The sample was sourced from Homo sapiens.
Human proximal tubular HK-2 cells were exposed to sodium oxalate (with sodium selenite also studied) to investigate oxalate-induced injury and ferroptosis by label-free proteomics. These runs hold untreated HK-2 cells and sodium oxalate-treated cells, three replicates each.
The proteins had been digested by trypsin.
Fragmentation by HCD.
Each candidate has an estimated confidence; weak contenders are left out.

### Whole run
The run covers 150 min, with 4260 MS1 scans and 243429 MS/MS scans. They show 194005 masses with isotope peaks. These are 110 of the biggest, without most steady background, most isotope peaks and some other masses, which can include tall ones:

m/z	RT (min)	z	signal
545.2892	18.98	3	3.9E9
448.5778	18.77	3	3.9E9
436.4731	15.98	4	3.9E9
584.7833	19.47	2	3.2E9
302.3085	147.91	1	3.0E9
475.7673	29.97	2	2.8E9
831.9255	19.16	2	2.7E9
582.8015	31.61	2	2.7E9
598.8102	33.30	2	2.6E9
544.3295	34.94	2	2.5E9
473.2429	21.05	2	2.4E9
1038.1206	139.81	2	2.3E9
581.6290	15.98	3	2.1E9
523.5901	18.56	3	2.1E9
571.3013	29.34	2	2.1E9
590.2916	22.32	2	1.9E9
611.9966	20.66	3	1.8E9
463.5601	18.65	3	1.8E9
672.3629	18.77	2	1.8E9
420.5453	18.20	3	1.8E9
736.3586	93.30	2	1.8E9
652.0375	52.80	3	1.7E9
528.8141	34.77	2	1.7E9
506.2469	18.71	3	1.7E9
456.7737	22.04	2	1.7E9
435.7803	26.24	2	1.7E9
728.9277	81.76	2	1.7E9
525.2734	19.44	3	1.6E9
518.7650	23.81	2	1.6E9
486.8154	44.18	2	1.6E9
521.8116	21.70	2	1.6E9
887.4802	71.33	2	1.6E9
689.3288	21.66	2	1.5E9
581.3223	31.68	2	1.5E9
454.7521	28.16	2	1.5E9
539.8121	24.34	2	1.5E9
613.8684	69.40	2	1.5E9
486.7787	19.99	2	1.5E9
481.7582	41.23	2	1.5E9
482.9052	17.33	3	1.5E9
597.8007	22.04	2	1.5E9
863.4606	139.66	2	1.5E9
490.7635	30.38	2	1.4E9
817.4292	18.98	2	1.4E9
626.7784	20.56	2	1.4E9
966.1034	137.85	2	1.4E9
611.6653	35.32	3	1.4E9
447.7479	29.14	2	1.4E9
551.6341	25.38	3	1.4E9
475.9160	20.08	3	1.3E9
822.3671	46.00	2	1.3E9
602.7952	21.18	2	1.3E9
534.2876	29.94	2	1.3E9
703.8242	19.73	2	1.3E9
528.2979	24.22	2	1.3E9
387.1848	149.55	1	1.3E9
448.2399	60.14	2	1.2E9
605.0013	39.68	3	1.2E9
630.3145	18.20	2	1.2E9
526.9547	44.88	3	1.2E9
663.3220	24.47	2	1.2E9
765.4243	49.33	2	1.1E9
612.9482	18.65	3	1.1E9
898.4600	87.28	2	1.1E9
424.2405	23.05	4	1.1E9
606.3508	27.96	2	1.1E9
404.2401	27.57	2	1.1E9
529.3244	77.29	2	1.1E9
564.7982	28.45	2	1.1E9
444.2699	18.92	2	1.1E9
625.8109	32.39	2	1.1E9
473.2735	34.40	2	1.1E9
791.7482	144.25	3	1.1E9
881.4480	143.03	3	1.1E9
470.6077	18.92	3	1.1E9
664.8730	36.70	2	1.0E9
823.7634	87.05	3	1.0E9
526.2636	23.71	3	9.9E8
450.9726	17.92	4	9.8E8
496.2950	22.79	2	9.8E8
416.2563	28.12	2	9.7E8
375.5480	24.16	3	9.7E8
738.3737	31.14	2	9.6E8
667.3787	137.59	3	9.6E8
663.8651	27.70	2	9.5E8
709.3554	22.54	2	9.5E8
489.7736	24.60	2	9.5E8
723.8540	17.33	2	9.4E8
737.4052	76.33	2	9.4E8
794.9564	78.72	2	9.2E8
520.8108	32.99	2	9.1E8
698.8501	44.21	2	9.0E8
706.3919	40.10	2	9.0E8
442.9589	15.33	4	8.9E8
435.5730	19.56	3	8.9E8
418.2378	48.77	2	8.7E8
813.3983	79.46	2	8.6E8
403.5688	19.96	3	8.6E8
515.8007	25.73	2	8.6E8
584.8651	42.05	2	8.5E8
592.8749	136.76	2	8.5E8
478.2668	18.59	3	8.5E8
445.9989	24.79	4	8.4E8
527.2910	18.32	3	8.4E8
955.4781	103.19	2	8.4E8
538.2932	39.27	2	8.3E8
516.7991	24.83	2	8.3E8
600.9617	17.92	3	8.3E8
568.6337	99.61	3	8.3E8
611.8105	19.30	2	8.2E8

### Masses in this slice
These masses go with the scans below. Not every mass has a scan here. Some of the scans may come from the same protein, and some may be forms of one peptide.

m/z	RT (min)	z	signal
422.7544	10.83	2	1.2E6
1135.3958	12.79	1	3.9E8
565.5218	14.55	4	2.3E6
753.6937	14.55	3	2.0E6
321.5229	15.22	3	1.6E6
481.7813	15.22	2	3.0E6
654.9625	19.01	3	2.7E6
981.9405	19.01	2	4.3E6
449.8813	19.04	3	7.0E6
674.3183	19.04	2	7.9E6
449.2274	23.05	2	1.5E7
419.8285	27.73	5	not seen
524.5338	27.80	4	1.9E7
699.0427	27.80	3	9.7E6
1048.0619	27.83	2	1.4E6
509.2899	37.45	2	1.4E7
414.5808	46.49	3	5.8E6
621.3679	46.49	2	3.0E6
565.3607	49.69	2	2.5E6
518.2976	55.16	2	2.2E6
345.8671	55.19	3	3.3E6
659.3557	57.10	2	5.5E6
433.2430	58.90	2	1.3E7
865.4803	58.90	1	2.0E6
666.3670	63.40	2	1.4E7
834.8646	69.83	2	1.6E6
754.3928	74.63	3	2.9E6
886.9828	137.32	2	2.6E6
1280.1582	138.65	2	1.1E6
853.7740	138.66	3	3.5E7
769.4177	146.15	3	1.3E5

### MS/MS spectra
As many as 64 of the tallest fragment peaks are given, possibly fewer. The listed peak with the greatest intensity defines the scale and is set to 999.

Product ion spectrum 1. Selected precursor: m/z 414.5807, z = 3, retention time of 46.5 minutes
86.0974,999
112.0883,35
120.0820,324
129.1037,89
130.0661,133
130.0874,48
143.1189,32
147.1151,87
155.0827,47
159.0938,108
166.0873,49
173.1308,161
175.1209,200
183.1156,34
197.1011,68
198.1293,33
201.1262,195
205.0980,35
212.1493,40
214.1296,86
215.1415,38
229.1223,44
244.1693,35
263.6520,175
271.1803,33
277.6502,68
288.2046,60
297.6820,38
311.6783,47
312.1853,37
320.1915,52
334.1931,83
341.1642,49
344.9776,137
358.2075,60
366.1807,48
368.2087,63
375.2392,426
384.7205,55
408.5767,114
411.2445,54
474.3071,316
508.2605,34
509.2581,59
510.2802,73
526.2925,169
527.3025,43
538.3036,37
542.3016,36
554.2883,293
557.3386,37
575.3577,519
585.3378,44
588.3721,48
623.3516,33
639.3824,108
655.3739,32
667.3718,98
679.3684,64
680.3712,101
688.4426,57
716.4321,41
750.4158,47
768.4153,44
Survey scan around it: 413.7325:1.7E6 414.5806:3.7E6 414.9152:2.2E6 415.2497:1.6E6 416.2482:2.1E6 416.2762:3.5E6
What each peak is: 175.1209 = y1; 288.2046 = y2; 375.2392 = y3; 474.3071 = y4; 575.3577 = y5; 688.4426 = y6; 214.1296 = b2; 368.2087 = b4; 554.2883 = b5; 277.6502 = b5^2; 667.3718 = b6; 334.1931 = b6^2; 768.4153 = b7; 384.7205 = b7^2; 271.1803 = y2-17; 358.2075 = y3-17; 557.3386 = y5-18; 197.1011 = b2-17; 750.4158 = b7-18; 526.2925 = a5; 639.3824 = a6; 408.5767 = parent-18^3; 155.0827 = int. PG; 173.1308 = int. TV-28; 183.1156 = int. TV-18; 201.1262 = int. TV; 215.1415 = int. LT; 341.1642 = int. PGW; 86.0974 = imm. L/I; 112.0883 = imm. R-17; 159.0938 = imm. W
First choice: GRPGWLTVSLR (0.99)

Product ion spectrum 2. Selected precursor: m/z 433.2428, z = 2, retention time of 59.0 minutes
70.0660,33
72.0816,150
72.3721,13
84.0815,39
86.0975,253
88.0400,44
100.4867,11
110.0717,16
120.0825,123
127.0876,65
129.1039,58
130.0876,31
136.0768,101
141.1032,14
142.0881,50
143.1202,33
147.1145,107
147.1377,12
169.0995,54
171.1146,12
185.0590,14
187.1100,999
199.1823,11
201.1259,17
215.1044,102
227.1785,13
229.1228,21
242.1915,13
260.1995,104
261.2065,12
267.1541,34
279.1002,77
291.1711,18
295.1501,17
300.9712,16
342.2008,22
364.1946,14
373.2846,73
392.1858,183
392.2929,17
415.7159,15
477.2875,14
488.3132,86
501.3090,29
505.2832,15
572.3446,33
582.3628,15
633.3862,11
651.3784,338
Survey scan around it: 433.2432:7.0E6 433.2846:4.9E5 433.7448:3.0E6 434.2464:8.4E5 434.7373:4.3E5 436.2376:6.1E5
What each peak is: 147.1145 = y1; 260.1995 = y2; 373.2846 = y3; 488.3132 = y4; 651.3784 = y5; 215.1044 = b2; 129.1039 = y1-18; 130.0876 = y1-17; 88.0400 = a1; 187.1100 = a2; 199.1823 = int. LL-28; 201.1259 = int. DL-28; 227.1785 = int. LL; 229.1228 = int. DL; 279.1002 = int. YD; 392.1858 = int. YDL; 72.0816 = imm. V; 84.0815 = imm. K-17; 86.0975 = imm. L/I; 136.0768 = imm. Y
First choice: DVYDLLK (0.99)

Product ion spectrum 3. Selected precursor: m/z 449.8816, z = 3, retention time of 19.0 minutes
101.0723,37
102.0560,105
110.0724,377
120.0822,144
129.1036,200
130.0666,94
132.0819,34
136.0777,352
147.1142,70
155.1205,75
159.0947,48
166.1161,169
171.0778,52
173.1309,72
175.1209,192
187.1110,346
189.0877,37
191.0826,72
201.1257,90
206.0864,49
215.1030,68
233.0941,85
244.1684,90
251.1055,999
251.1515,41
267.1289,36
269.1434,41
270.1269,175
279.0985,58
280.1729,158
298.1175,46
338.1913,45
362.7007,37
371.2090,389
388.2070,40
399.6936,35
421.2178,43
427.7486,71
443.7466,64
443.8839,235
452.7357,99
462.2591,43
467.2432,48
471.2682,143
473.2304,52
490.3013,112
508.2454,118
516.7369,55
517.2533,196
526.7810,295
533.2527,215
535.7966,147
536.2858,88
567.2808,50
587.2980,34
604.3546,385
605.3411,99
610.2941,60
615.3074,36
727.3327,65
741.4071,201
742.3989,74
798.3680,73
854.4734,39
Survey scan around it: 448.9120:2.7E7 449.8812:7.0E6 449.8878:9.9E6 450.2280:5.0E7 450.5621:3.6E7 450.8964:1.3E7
What each peak is: 175.1209 = y1; 533.2527 = y4; 267.1289 = y4^2; 727.3327 = y6; 798.3680 = y7; 399.6936 = y7^2; 473.2304 = y8^2; 516.7369 = y9^2; 215.1030 = b2; 187.1110 = a2; 110.0724 = imm. H; 120.0822 = imm. F
First choice: DVTSFAGHPC(+57.02)TR (0.90)

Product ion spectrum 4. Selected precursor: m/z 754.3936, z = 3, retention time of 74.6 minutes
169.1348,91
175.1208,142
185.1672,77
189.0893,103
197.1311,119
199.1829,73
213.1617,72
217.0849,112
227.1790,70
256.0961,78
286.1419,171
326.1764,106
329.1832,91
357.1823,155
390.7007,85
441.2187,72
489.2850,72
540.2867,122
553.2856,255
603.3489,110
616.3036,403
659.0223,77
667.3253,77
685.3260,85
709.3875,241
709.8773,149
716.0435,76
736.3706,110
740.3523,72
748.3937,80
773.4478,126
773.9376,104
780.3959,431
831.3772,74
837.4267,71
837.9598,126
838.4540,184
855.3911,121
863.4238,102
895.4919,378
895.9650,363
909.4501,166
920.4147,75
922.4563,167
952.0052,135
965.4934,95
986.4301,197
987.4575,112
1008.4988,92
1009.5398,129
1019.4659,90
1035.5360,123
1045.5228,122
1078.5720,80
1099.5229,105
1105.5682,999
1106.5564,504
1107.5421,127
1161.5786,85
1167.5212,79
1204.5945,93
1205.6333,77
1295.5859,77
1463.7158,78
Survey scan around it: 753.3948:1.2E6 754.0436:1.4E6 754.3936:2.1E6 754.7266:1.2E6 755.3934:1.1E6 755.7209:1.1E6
What each peak is: 175.1208 = y1; 780.3959 = y6; 390.7007 = y6^2; 909.4501 = y7; 1008.4988 = y8; 1105.5682 = y9; 553.2856 = y9^2; 1463.7158 = y13; 838.4540 = y15^2; 716.0435 = y21^3; 217.0849 = b2; 685.3260 = b8; 256.0961 = b3-18; 189.0893 = a2; 748.3937 = parent-18^3; 326.1764 = int. PVE
First choice: DTGSGPAVLTSAVPVEPGQWHR (0.90)

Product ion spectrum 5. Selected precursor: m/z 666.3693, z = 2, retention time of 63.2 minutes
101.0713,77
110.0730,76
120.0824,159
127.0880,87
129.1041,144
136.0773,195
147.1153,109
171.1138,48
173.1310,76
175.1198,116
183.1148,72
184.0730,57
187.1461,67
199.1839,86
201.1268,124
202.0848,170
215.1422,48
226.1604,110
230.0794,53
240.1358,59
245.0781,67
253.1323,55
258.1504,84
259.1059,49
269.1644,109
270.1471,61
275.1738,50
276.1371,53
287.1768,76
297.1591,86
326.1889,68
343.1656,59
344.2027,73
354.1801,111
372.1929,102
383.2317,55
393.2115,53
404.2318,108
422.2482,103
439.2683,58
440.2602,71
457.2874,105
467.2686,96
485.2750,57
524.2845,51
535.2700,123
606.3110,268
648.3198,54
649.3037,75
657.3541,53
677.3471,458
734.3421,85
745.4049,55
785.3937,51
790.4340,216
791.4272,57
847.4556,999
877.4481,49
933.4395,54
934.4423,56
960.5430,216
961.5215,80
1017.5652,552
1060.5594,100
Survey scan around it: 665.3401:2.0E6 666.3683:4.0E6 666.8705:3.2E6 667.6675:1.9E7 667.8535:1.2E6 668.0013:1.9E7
What each peak is: 175.1198 = y1; 404.2318 = y4; 535.2700 = y5; 606.3110 = y6; 677.3471 = y7; 790.4340 = y8; 847.4556 = y9; 960.5430 = y10; 1017.5652 = y11; 202.0848 = b3; 372.1929 = b5; 485.2750 = b6; 184.0730 = b3-18; 297.1591 = b4-18; 354.1801 = b5-18; 467.2686 = b6-18; 524.2845 = b7-18; 171.1138 = int. LG; 173.1310 = int. SL-28; 183.1148 = int. SL-18; 201.1268 = int. SL; 240.1358 = int. GSL-18; 258.1504 = int. GSL
First choice: GGSLGLGLAAMGTAR (0.99)

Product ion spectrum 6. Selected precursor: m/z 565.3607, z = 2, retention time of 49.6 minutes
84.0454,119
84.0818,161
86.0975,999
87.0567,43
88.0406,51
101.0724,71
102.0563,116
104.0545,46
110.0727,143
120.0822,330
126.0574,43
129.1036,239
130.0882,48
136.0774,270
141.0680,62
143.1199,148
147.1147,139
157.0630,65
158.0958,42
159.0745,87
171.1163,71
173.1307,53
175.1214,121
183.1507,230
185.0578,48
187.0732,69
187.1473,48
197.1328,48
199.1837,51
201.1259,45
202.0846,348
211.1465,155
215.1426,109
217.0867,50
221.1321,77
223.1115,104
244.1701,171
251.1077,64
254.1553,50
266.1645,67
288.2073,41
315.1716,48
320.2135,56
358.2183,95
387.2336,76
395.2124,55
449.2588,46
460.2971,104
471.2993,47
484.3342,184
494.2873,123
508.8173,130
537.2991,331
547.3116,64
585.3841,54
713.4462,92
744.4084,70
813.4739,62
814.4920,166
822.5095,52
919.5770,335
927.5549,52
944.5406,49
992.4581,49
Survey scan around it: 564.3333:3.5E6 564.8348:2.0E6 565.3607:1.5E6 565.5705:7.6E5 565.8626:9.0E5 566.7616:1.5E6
What each peak is: 822.5095 = y8; 919.5770 = y9; 508.8173 = y10^2; 211.1465 = b2; 215.1426 = y2-18; 387.2336 = b4-18; 183.1507 = a2; 84.0818 = imm. K-17; 86.0975 = imm. L/I
First choice: LPPPKPLPGTL (0.40)

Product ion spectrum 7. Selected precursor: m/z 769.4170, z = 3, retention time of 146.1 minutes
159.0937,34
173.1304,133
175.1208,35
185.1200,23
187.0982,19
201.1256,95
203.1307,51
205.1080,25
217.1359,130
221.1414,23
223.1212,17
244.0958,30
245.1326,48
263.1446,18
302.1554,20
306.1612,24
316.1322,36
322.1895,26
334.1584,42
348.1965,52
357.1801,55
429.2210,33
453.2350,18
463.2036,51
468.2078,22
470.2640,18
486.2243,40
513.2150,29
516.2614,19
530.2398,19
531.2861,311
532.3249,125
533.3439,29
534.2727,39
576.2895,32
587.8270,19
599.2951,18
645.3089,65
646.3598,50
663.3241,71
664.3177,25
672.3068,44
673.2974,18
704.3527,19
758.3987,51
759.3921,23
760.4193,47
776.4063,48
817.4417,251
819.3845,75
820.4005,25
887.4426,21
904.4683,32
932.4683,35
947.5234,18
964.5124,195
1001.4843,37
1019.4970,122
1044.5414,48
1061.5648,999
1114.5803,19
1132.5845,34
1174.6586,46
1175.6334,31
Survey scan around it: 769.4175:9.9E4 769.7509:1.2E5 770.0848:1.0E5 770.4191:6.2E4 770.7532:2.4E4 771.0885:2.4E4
What each peak is: 175.1208 = y1; 322.1895 = y2; 532.3249 = y4; 760.4193 = y6; 817.4417 = y7; 964.5124 = y8; 1061.5648 = y9; 531.2861 = y9^2; 1174.6586 = y10; 587.8270 = y10^2; 201.1256 = b2; 348.1965 = b3; 534.2727 = b4; 663.3241 = b5; 776.4063 = b6; 904.4683 = b7; 1019.4970 = b8; 1132.5845 = b9; 1044.5414 = y9-17; 516.2614 = b4-18; 645.3089 = b5-18; 758.3987 = b6-18; 887.4426 = b7-17; 1001.4843 = b8-18; 1114.5803 = b9-18; 173.1304 = a2; 217.1359 = int. PF-28; 244.0958 = int. QD; 245.1326 = int. PF; 302.1554 = int. PFG; 306.1612 = int. FW-28; 316.1322 = int. WE; 334.1584 = int. FW; 357.1801 = int. LQD; 429.2210 = int. WEL; 463.2036 = int. FWE; 470.2640 = int. LQDI; 486.2243 = int. ELQD; 530.2398 = int. PFGNN; 576.2895 = int. IFWE; 159.0937 = imm. W
First choice: SIFWELQDIIPFGNNPIFR (0.99)

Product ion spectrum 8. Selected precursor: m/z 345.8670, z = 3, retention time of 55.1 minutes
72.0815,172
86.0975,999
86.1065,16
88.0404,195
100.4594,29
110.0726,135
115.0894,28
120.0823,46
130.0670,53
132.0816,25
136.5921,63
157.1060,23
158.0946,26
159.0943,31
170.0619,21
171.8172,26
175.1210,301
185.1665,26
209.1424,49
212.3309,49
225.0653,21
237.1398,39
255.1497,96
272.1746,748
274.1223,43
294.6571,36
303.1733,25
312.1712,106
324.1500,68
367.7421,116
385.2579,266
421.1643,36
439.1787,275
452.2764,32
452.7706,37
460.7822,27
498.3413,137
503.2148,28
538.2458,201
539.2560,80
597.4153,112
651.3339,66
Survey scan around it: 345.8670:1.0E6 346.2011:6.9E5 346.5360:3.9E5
What each peak is: 175.1210 = y1; 272.1746 = y2; 136.5921 = y2^2; 385.2579 = y3; 498.3413 = y4; 597.4153 = y5; 367.7421 = y6^2; 460.7822 = y7^2; 439.1787 = b3; 538.2458 = b4; 651.3339 = b5; 158.0946 = y1-17; 255.1497 = y2-17; 421.1643 = b3-18; 88.0404 = a1; 274.1223 = a2; 209.1424 = int. HV-28; 237.1398 = int. HV; 324.1500 = int. WH; 72.0815 = imm. V; 86.0975 = imm. L/I; 110.0726 = imm. H; 159.0943 = imm. W
First choice: DWHVILPR (0.99)

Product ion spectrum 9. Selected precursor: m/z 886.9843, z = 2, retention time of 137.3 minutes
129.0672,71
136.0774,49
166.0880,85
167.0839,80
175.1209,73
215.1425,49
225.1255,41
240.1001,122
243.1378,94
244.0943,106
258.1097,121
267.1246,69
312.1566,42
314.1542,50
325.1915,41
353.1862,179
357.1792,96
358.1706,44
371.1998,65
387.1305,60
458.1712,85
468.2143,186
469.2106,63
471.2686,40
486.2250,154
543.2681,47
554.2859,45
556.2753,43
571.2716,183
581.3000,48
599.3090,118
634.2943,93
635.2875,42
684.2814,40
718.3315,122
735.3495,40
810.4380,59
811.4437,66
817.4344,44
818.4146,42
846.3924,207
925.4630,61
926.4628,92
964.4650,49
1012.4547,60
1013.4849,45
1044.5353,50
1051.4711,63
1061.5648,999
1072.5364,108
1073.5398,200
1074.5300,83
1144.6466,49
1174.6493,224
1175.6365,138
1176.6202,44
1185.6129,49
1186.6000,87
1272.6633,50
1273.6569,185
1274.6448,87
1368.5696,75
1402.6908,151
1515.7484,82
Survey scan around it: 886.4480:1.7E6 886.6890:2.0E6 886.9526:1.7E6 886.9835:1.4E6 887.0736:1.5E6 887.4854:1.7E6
Against scan 7, this peptide measures about 533.28 Da lighter. Recurring here: scan 7's y1, y7, y9 and y10. Moved by the same mass: scan 7's b6 to 243.1378 (b2 here), b7 to 371.1998 (b3 here), b8 to 486.2250 (b4 here), b9 to 599.3090 (b5 here).
What each peak is: 175.1209 = y1; 817.4344 = y7; 1061.5648 = y9; 1174.6493 = y10; 243.1378 = b2; 371.1998 = b3; 486.2250 = b4; 599.3090 = b5; 1044.5353 = y9-17; 225.1255 = b2-18; 353.1862 = b3-18; 468.2143 = b4-18; 581.3000 = b5-18; 215.1425 = a2; 325.1915 = int. NPI; 357.1792 = int. LQD
First choice: ELQDIIPFGNNPIFR (0.99)

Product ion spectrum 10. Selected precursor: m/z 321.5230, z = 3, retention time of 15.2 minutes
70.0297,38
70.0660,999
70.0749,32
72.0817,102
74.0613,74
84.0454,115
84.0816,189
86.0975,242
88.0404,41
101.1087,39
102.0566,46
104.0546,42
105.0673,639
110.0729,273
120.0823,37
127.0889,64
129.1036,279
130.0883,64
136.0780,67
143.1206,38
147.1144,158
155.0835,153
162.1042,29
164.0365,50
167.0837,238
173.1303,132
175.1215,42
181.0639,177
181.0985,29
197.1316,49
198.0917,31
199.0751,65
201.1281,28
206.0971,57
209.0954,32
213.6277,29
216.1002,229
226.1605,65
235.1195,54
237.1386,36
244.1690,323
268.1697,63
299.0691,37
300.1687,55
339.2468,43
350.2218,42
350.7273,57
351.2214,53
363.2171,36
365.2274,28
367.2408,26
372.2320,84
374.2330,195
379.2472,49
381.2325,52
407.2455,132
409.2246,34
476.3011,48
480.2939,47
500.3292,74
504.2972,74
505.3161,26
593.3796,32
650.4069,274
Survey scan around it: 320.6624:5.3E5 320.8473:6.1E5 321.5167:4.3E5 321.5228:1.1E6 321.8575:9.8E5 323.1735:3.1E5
What each peak is: 147.1144 = y1; 74.0613 = y1^2; 244.1690 = y2; 381.2325 = y3; 480.2939 = y4; 593.3796 = y5; 650.4069 = y6; 374.2330 = y7^2; 216.1002 = b2; 129.1036 = y1-18; 130.0883 = y1-17; 363.2171 = y3-18; 198.0917 = b2-18; 199.0751 = b2-17; 127.0889 = int. PG-28; 155.0835 = int. PG; 235.1195 = int. HP; 237.1386 = int. VH; 268.1697 = int. PGL; 350.2218 = int. LVH; 367.2408 = int. PGLV; 407.2455 = int. GLVH; 504.2972 = int. PGLVH; 70.0660 = imm. P; 72.0817 = imm. V; 84.0454 = imm. Q-17; 84.0816 = imm. K-17; 86.0975 = imm. L/I; 101.1087 = imm. K; 110.0729 = imm. H
First choice: SQPGLVHPK (0.99)

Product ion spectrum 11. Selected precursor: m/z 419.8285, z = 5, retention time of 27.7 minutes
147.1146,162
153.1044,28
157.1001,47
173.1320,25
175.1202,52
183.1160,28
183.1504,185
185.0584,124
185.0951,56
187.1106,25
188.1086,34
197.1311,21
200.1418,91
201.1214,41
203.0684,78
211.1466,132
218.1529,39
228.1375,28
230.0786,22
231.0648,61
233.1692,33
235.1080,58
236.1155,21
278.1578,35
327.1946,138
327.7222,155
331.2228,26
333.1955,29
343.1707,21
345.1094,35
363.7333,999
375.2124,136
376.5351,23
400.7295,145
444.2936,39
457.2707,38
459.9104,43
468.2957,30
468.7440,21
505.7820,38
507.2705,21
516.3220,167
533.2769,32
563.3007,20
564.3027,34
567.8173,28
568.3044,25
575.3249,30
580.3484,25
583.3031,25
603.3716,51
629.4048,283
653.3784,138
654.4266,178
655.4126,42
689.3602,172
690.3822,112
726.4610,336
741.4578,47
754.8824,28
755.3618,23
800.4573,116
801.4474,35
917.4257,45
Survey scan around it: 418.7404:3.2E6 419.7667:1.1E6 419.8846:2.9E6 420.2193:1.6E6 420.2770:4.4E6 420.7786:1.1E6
What each peak is: 147.1146 = y1; 278.1578 = y2; 375.2124 = y3; 188.1086 = y3^2; 564.3027 = y14^3; 468.7440 = b7^2; 567.8173 = b9^2; 689.3602 = b11^2; 459.9104 = b11^3; 754.8824 = b12^2
First choice: KLYEQHHVVQDMLVPMK (0.90)

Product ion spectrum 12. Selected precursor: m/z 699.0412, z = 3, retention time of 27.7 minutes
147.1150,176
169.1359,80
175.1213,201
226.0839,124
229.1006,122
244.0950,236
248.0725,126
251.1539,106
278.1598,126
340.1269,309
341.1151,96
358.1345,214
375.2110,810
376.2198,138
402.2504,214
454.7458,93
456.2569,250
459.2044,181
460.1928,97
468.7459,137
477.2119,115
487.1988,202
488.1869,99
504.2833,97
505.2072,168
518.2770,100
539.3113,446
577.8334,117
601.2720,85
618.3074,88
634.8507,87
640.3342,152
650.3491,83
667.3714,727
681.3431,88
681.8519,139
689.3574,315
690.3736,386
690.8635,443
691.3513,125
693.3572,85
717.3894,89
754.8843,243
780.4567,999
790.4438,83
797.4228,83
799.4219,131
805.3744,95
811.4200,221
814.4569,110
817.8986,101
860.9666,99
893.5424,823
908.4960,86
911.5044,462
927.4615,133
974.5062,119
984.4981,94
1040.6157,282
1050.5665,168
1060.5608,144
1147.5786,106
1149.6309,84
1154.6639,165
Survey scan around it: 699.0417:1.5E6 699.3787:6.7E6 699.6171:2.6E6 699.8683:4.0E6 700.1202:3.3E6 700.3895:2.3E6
Same neutral mass as scan 11, in a different charge state and at about the same time. Recurring here: that scan's b7^2, b11^2, b12^2, y1, y2 and y3.
What each peak is: 147.1150 = y1; 278.1598 = y2; 375.2110 = y3; 1060.5608 = y9; 717.3894 = y12^2; 927.4615 = y15^2; 799.4219 = b6; 468.7459 = b7^2; 518.2770 = b8^2; 689.3574 = b11^2; 754.8843 = b12^2; 811.4200 = b13^2; 860.9666 = b14^2; 640.3342 = y11-17^2; 693.3572 = parent-17^3
First choice: KLYEQHHVVQDMLVPMK (0.99)

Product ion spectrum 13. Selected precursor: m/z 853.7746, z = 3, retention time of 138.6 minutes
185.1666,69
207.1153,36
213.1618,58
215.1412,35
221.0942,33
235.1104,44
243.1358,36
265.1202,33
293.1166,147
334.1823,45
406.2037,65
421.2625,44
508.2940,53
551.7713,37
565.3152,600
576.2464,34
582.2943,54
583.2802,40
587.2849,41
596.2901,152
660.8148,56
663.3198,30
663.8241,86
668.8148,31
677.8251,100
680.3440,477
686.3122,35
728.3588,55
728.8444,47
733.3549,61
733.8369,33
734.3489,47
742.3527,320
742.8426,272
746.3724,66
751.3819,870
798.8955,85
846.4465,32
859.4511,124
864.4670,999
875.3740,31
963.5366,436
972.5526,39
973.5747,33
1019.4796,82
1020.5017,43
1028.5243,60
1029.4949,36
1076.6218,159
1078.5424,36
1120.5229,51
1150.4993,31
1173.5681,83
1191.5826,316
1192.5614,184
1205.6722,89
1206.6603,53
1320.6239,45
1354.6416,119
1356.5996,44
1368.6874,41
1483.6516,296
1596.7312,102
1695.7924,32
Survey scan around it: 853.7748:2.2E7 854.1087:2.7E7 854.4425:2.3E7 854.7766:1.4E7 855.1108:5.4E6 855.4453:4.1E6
What each peak is: 421.2625 = y3; 508.2940 = y4; 565.3152 = y5; 680.3440 = y6; 751.3819 = y7; 864.4670 = y8; 963.5366 = y9; 1076.6218 = y10; 1205.6722 = y11; 221.0942 = b2; 334.1823 = b3; 746.3724 = b6; 859.4511 = b7; 1019.4796 = b8; 1120.5229 = b9; 1191.5826 = b10; 596.2901 = b10^2; 1354.6416 = b11; 677.8251 = b11^2; 742.3527 = b12^2; 798.8955 = b13^2; 663.3198 = y6-17; 734.3489 = y7-17; 846.4465 = y8-18; 728.3588 = b6-18; 551.7713 = b9-18^2; 1173.5681 = b10-18; 587.2849 = b10-18^2; 668.8148 = b11-18^2; 733.8369 = b12-17^2; 185.1666 = int. LV-28; 207.1153 = int. AY-28; 213.1618 = int. LV; 215.1412 = int. EL-28; 235.1104 = int. AY; 243.1358 = int. EL; 265.1202 = int. YE-28; 293.1166 = int. YE; 406.2037 = int. YEL
First choice: YGLFQHIC(+57.02)TAYELVLADGSFVR (0.99)

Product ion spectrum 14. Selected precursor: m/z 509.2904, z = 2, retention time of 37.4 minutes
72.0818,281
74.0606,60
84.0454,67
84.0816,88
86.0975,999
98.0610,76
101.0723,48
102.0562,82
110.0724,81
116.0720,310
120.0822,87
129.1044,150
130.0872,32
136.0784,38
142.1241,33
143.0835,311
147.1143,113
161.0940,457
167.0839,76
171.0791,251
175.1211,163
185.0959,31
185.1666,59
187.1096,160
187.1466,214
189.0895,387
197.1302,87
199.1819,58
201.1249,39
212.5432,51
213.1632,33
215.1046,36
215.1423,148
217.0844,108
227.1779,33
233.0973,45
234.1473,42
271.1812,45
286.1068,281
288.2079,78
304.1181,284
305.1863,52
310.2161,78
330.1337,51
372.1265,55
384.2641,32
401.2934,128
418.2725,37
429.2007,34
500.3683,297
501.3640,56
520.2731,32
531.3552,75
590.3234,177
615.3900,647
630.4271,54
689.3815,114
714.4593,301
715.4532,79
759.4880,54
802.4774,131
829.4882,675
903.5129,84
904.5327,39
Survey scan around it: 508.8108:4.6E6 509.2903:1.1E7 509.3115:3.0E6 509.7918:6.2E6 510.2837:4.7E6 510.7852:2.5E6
What each peak is: 175.1211 = y1; 288.2079 = y2; 401.2934 = y3; 615.3900 = y5; 714.4593 = y6; 829.4882 = y7; 189.0895 = b2; 304.1181 = b3; 271.1812 = y2-17; 384.2641 = y3-17; 171.0791 = b2-18; 286.1068 = b3-18; 161.0940 = a2; 185.1666 = int. VI-28; 187.1096 = int. DV-28; 199.1819 = int. IL-28; 213.1632 = int. VI; 215.1046 = int. DV; 217.0844 = int. TD; 227.1779 = int. IL; 330.1337 = int. DVD; 429.2007 = int. DVDV; 72.0818 = imm. V; 74.0606 = imm. T; 86.0975 = imm. L/I
First choice: STDVDVILR (0.99)

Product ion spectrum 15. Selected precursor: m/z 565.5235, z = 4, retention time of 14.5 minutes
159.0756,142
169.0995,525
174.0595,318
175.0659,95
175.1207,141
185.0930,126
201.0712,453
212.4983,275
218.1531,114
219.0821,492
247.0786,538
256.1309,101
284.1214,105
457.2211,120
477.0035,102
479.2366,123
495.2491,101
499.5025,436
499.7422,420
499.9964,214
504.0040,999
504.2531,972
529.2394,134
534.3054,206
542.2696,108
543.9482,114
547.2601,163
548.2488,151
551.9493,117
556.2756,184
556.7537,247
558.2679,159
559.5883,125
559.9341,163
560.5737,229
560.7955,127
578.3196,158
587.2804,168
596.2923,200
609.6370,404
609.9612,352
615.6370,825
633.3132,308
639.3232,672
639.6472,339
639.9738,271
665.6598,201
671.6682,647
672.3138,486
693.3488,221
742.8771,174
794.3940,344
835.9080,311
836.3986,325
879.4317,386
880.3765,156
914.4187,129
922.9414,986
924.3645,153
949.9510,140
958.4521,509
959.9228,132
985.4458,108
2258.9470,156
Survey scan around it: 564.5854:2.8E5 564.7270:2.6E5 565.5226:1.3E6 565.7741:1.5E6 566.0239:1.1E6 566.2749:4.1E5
What each peak is: 218.1531 = y2; 578.3196 = y6; 693.3488 = y7; 794.3940 = y8; 742.8771 = y15^2; 835.9080 = y17^2; 879.4317 = y18^2; 922.9414 = y19^2; 615.6370 = y19^3; 958.4521 = y20^2; 639.3232 = y20^3; 671.6682 = y21^3; 504.0040 = y21^4; 247.0786 = b2; 914.4187 = y9-17; 457.2211 = y9-18^2; 529.2394 = y11-18^2; 949.9510 = y20-17^2; 219.0821 = a2; 256.1309 = int. PAS; 504.2531 = y21^4 13C
First choice: MDPASSGEGRPVSGHTDTTASAK (0.90)

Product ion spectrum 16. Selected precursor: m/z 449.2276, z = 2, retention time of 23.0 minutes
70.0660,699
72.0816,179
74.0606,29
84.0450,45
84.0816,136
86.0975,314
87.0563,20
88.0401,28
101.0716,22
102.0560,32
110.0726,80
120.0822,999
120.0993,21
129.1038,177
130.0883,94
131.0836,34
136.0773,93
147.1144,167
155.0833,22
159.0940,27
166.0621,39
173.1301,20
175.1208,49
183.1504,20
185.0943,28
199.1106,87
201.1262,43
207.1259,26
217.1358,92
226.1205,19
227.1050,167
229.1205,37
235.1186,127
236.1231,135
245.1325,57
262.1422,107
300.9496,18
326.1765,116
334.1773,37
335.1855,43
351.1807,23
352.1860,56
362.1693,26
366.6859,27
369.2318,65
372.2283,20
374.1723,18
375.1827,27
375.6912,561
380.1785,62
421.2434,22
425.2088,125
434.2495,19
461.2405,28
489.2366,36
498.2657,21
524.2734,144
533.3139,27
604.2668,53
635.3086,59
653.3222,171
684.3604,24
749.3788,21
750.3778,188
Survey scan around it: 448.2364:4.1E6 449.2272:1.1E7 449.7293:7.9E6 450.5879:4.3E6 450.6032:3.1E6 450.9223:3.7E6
What each peak is: 147.1144 = y1; 262.1422 = y2; 425.2088 = y3; 524.2734 = y4; 653.3222 = y5; 750.3778 = y6; 375.6912 = y6^2; 245.1325 = b2; 374.1723 = b3; 129.1038 = y1-18; 130.0883 = y1-17; 635.3086 = y5-18; 366.6859 = y6-18^2; 217.1358 = a2; 199.1106 = int. PE-28; 201.1262 = int. EV-28; 227.1050 = int. PE; 229.1205 = int. EV; 326.1765 = int. PEV; 489.2366 = int. PEVY; 604.2668 = int. PEVYD; 70.0660 = imm. P; 72.0816 = imm. V; 84.0450 = imm. E-18; 84.0816 = imm. K-17; 88.0401 = imm. D; 102.0560 = imm. E; 120.0822 = imm. F; 136.0773 = imm. Y
First choice: FPEVYDK (0.99)

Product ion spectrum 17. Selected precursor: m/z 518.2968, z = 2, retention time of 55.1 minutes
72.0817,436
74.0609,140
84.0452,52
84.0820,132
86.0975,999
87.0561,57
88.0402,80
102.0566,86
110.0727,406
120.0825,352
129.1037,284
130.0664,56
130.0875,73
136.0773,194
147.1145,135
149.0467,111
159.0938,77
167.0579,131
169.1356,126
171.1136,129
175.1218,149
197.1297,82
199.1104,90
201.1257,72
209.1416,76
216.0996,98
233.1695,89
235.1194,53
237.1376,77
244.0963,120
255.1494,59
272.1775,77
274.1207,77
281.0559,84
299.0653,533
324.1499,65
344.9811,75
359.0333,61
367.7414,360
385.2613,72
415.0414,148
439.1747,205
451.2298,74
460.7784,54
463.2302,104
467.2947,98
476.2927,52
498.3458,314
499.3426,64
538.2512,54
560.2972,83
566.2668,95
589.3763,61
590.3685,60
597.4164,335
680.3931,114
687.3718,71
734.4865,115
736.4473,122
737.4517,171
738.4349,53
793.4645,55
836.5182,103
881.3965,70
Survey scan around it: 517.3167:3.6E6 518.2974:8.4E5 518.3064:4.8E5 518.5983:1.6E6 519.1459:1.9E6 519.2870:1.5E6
The same neutral mass as scan 8, at another charge and at about the same time. The peaks in common include that scan's b4, y1, y2, y3, y4, y5, y6^2 and y7^2.
What each peak is: 175.1218 = y1; 272.1775 = y2; 385.2613 = y3; 498.3458 = y4; 597.4164 = y5; 734.4865 = y6; 367.7414 = y6^2; 460.7784 = y7^2; 439.1747 = b3; 538.2512 = b4; 255.1494 = y2-17; 88.0402 = a1; 274.1207 = a2; 209.1416 = int. HV-28; 237.1376 = int. HV; 324.1499 = int. WH; 72.0817 = imm. V; 86.0975 = imm. L/I; 110.0727 = imm. H; 159.0938 = imm. W
First choice: DWHVILPR (0.99)

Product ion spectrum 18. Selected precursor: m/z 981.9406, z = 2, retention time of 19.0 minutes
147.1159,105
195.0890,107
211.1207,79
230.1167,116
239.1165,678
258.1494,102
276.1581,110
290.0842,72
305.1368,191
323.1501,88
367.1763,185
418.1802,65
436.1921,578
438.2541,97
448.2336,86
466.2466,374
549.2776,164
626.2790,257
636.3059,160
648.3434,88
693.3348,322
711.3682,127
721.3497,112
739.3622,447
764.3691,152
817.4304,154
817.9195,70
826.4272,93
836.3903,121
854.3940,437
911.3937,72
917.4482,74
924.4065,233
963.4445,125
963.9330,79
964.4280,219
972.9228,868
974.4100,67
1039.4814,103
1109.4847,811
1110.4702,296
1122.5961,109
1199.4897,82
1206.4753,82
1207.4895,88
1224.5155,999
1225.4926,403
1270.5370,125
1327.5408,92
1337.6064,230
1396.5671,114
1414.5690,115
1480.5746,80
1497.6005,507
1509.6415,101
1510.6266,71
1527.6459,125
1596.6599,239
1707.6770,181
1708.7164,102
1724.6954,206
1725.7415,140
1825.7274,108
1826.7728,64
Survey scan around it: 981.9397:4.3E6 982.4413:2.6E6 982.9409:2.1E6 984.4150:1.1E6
What each peak is: 147.1159 = y1; 276.1581 = y2; 436.1921 = y3; 549.2776 = y4; 636.3059 = y5; 693.3348 = y6; 764.3691 = y7; 924.4065 = y8; 1109.4847 = y10; 1224.5155 = y11; 1337.6064 = y12; 1497.6005 = y13; 1596.6599 = y14; 239.1165 = b2; 367.1763 = b3; 466.2466 = b4; 626.2790 = b5; 739.3622 = b6; 854.3940 = b7; 911.3937 = b8; 1039.4814 = b9; 1199.4897 = b10; 1270.5370 = b11; 1327.5408 = b12; 1414.5690 = b13; 1527.6459 = b14; 258.1494 = y2-18; 418.1802 = y3-18; 1206.4753 = y11-18; 1207.4895 = y11-17; 1480.5746 = y13-17; 448.2336 = b4-18; 721.3497 = b6-18; 836.3903 = b7-18; 1396.5671 = b13-18; 1509.6415 = b14-18; 1510.6266 = b14-17; 211.1207 = a2; 438.2541 = a4; 711.3682 = a6; 972.9228 = parent-18^2; 230.1167 = int. TQ; 290.0842 = int. C(+57.02)E
First choice: HTQVC(+57.02)IN(+0.98)GQC(+57.02)AGSIC(+57.02)EK (0.99)

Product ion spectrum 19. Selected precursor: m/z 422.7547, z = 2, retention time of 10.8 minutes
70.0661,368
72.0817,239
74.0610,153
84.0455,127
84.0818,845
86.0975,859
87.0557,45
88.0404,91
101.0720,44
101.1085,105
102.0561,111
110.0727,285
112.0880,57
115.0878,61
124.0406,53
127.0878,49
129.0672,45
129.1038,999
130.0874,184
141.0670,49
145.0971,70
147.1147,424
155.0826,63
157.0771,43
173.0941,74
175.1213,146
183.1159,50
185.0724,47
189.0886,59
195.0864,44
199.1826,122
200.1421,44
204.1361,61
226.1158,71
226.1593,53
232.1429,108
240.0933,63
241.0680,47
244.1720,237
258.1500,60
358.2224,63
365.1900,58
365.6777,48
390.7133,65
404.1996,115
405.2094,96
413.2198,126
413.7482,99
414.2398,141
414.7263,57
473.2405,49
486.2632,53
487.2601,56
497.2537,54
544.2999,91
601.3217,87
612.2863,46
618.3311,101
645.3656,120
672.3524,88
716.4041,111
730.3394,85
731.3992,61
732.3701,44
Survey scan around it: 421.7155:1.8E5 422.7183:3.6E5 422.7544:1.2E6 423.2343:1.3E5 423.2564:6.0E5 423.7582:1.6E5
What each peak is: 147.1147 = y1; 244.1720 = y2; 645.3656 = y7; 716.4041 = y8; 200.1421 = b2; 129.1038 = y1-18; 130.0874 = y1-17; 226.1593 = y2-18; 183.1159 = b2-17; 101.1085 = a1; 413.7482 = parent-18^2; 414.2398 = parent-17^2; 70.0661 = imm. P; 74.0610 = imm. T; 84.0818 = imm. K-17
First choice: KATGAATPK (0.90)

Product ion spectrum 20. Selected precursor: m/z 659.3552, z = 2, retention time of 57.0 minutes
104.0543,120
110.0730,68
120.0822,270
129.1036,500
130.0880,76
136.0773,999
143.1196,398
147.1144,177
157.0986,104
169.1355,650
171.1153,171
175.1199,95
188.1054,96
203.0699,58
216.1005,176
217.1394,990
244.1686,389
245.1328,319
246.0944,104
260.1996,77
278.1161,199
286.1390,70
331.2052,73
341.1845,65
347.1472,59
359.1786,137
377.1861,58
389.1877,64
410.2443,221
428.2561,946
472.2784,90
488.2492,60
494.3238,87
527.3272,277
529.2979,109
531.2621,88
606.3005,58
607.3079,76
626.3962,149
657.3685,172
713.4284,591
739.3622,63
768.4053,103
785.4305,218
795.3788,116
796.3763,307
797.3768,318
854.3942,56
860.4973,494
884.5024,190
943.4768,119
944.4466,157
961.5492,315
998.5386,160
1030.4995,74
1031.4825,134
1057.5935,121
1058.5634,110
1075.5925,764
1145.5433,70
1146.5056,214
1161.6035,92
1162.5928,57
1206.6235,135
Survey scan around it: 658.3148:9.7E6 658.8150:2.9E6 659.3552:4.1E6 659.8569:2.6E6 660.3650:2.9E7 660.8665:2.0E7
What each peak is: 147.1144 = y1; 260.1996 = y2; 657.3685 = y5; 785.4305 = y6; 884.5024 = y7; 998.5386 = y8; 1161.6035 = y9; 157.0986 = b2; 130.0880 = y1-17; 768.4053 = y6-17; 129.1036 = a2; 377.1861 = int. VYN; 120.0822 = imm. F; 136.0773 = imm. Y
First choice: GVYNVQYSFIK (0.98)

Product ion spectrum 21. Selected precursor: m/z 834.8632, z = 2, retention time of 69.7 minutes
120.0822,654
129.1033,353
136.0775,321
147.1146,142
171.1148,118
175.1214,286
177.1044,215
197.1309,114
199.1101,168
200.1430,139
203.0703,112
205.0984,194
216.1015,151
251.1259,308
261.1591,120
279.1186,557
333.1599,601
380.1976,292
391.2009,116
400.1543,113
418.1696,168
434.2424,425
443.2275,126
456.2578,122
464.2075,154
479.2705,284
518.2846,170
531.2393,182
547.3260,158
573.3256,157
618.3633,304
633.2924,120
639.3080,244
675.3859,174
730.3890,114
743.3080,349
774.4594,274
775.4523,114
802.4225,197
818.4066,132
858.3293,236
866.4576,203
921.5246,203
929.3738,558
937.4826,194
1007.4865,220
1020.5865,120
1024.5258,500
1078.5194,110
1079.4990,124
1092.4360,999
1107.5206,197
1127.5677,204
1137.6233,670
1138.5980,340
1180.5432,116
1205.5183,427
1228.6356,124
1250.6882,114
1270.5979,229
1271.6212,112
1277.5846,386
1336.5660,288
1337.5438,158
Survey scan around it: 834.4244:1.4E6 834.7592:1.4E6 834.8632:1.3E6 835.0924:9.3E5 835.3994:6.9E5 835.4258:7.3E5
What each peak is: 175.1214 = y1; 743.3080 = y5; 858.3293 = y6; 929.3738 = y7; 1092.4360 = y8; 1205.5183 = y9; 1336.5660 = y10; 205.0984 = b2; 333.1599 = b3; 464.2075 = b4; 177.1044 = a2; 120.0822 = imm. F; 136.0775 = imm. Y
First choice: GFQMLYADC(+57.02)YMNR (0.99)

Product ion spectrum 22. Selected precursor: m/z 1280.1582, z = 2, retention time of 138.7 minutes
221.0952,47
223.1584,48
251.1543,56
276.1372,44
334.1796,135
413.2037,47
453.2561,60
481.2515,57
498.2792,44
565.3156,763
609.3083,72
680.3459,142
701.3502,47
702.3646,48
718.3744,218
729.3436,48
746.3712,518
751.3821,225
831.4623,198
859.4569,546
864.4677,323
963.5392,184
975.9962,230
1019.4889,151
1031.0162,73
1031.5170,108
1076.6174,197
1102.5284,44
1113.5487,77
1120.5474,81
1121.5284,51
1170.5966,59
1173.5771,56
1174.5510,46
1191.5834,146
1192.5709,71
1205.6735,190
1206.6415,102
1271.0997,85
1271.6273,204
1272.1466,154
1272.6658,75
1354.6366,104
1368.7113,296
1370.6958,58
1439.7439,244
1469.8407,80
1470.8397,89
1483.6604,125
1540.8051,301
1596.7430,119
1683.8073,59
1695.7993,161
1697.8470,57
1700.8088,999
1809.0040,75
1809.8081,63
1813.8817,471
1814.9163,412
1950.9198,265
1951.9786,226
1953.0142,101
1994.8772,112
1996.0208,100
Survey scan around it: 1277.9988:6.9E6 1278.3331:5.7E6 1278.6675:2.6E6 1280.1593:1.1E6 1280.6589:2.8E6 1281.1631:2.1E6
Same neutral mass as scan 13, in a different charge state and at about the same time. The peaks in common include scan 13's b11, y5, y6, y7, y8, y9, y10 and y11.
What each peak is: 565.3156 = y5; 680.3459 = y6; 751.3821 = y7; 864.4677 = y8; 963.5392 = y9; 1076.6174 = y10; 1205.6735 = y11; 1368.7113 = y12; 1439.7439 = y13; 1540.8051 = y14; 1700.8088 = y15; 1813.8817 = y16; 975.9962 = y17^2; 1113.5487 = y19^2; 221.0952 = b2; 334.1796 = b3; 481.2515 = b4; 609.3083 = b5; 746.3712 = b6; 859.4569 = b7; 1019.4889 = b8; 1120.5474 = b9; 1191.5834 = b10; 1354.6366 = b11; 1483.6604 = b12; 1596.7430 = b13; 1695.7993 = b14; 1683.8073 = y15-17; 1031.0162 = y18-18^2; 1031.5170 = y18-17^2; 729.3436 = b6-17; 1102.5284 = b9-18; 1173.5771 = b10-18; 1174.5510 = b10-17; 453.2561 = a4; 718.3744 = a6; 831.4623 = a7; 1271.6273 = parent-17^2; 223.1584 = int. HI-28; 251.1543 = int. HI; 276.1372 = int. FQ
First choice: YGLFQHIC(+57.02)TAYELVLADGSFVR (0.99)

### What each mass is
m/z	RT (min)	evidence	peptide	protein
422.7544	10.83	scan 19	KATGAATPK	-
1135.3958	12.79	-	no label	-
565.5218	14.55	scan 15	MDPASSGEGRPVSGHTDTTASAK	GPRIN1
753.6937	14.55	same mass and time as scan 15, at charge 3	MDPASSGEGRPVSGHTDTTASAK	GPRIN1
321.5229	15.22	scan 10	SQPGLVHPK	DHCR24
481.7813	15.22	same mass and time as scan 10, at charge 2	SQPGLVHPK	DHCR24
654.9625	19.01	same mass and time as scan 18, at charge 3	HTQVC(+57.02)IN(+0.98)GQC(+57.02)AGSIC(+57.02)EK	ADAM10
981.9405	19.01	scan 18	HTQVC(+57.02)IN(+0.98)GQC(+57.02)AGSIC(+57.02)EK	ADAM10
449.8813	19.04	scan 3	DVTSFAGHPC(+57.02)TR	AGRN
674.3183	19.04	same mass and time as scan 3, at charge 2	DVTSFAGHPC(+57.02)TR	AGRN
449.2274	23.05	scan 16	FPEVYDK	DHCR24
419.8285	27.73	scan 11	KLYEQHHVVQDMLVPMK	DHCR24
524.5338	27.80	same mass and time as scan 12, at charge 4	KLYEQHHVVQDMLVPMK	DHCR24
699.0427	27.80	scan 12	KLYEQHHVVQDMLVPMK	DHCR24
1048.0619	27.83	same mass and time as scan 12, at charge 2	KLYEQHHVVQDMLVPMK	DHCR24
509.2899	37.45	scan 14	STDVDVILR	ABHD10
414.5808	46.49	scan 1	GRPGWLTVSLR	DHCR24
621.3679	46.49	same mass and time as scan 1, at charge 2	GRPGWLTVSLR	DHCR24
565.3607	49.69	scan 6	LPPPKPLPGTL (only a guess)	ADAM10, if the peptide is right
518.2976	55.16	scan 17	DWHVILPR	UBE2V1 (or a close relative)
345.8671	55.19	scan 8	DWHVILPR	UBE2V1 (or a close relative)
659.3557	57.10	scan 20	GVYNVQYSFIK	ABHD10
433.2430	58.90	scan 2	DVYDLLK	PSMD1
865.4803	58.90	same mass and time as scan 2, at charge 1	DVYDLLK	PSMD1
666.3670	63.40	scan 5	GGSLGLGLAAMGTAR	PSMD1
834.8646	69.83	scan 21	GFQMLYADC(+57.02)YMNR	DHCR24
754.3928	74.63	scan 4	DTGSGPAVLTSAVPVEPGQWHR	AGRN
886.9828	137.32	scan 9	ELQDIIPFGNNPIFR	DHCR24
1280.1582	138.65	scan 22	YGLFQHIC(+57.02)TAYELVLADGSFVR	DHCR24
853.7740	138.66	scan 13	YGLFQHIC(+57.02)TAYELVLADGSFVR	DHCR24
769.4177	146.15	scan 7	SIFWELQDIIPFGNNPIFR	DHCR24

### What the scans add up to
- Scans 1, 7, 9, 10, 11, 12, 13, 16, 21 and 22: 8 peptides of Delta(24)-sterol reductase (DHCR24, Q15392). These scans cover residues 93-103, 180-201, 334-352, 376-392, 419-427, 466-478 and 503-509 of its 516 residues.
- Scans 2 and 5: 2 peptides of 26S proteasome non-ATPase regulatory subunit 1 (PSMD1, Q99460). These scans cover residues 476-490 and 492-498 of its 953 residues.
- Scans 3 and 4: 2 peptides of Agrin (AGRN, O00468). These scans cover residues 1435-1456 and 1813-1824 of its 2068 residues.
- Scans 14 and 20: 2 peptides of Palmitoyl-protein thioesterase ABHD10, mitochondrial (ABHD10, Q9NUJ1). These scans cover residues 213-223 and 266-274 of its 306 residues.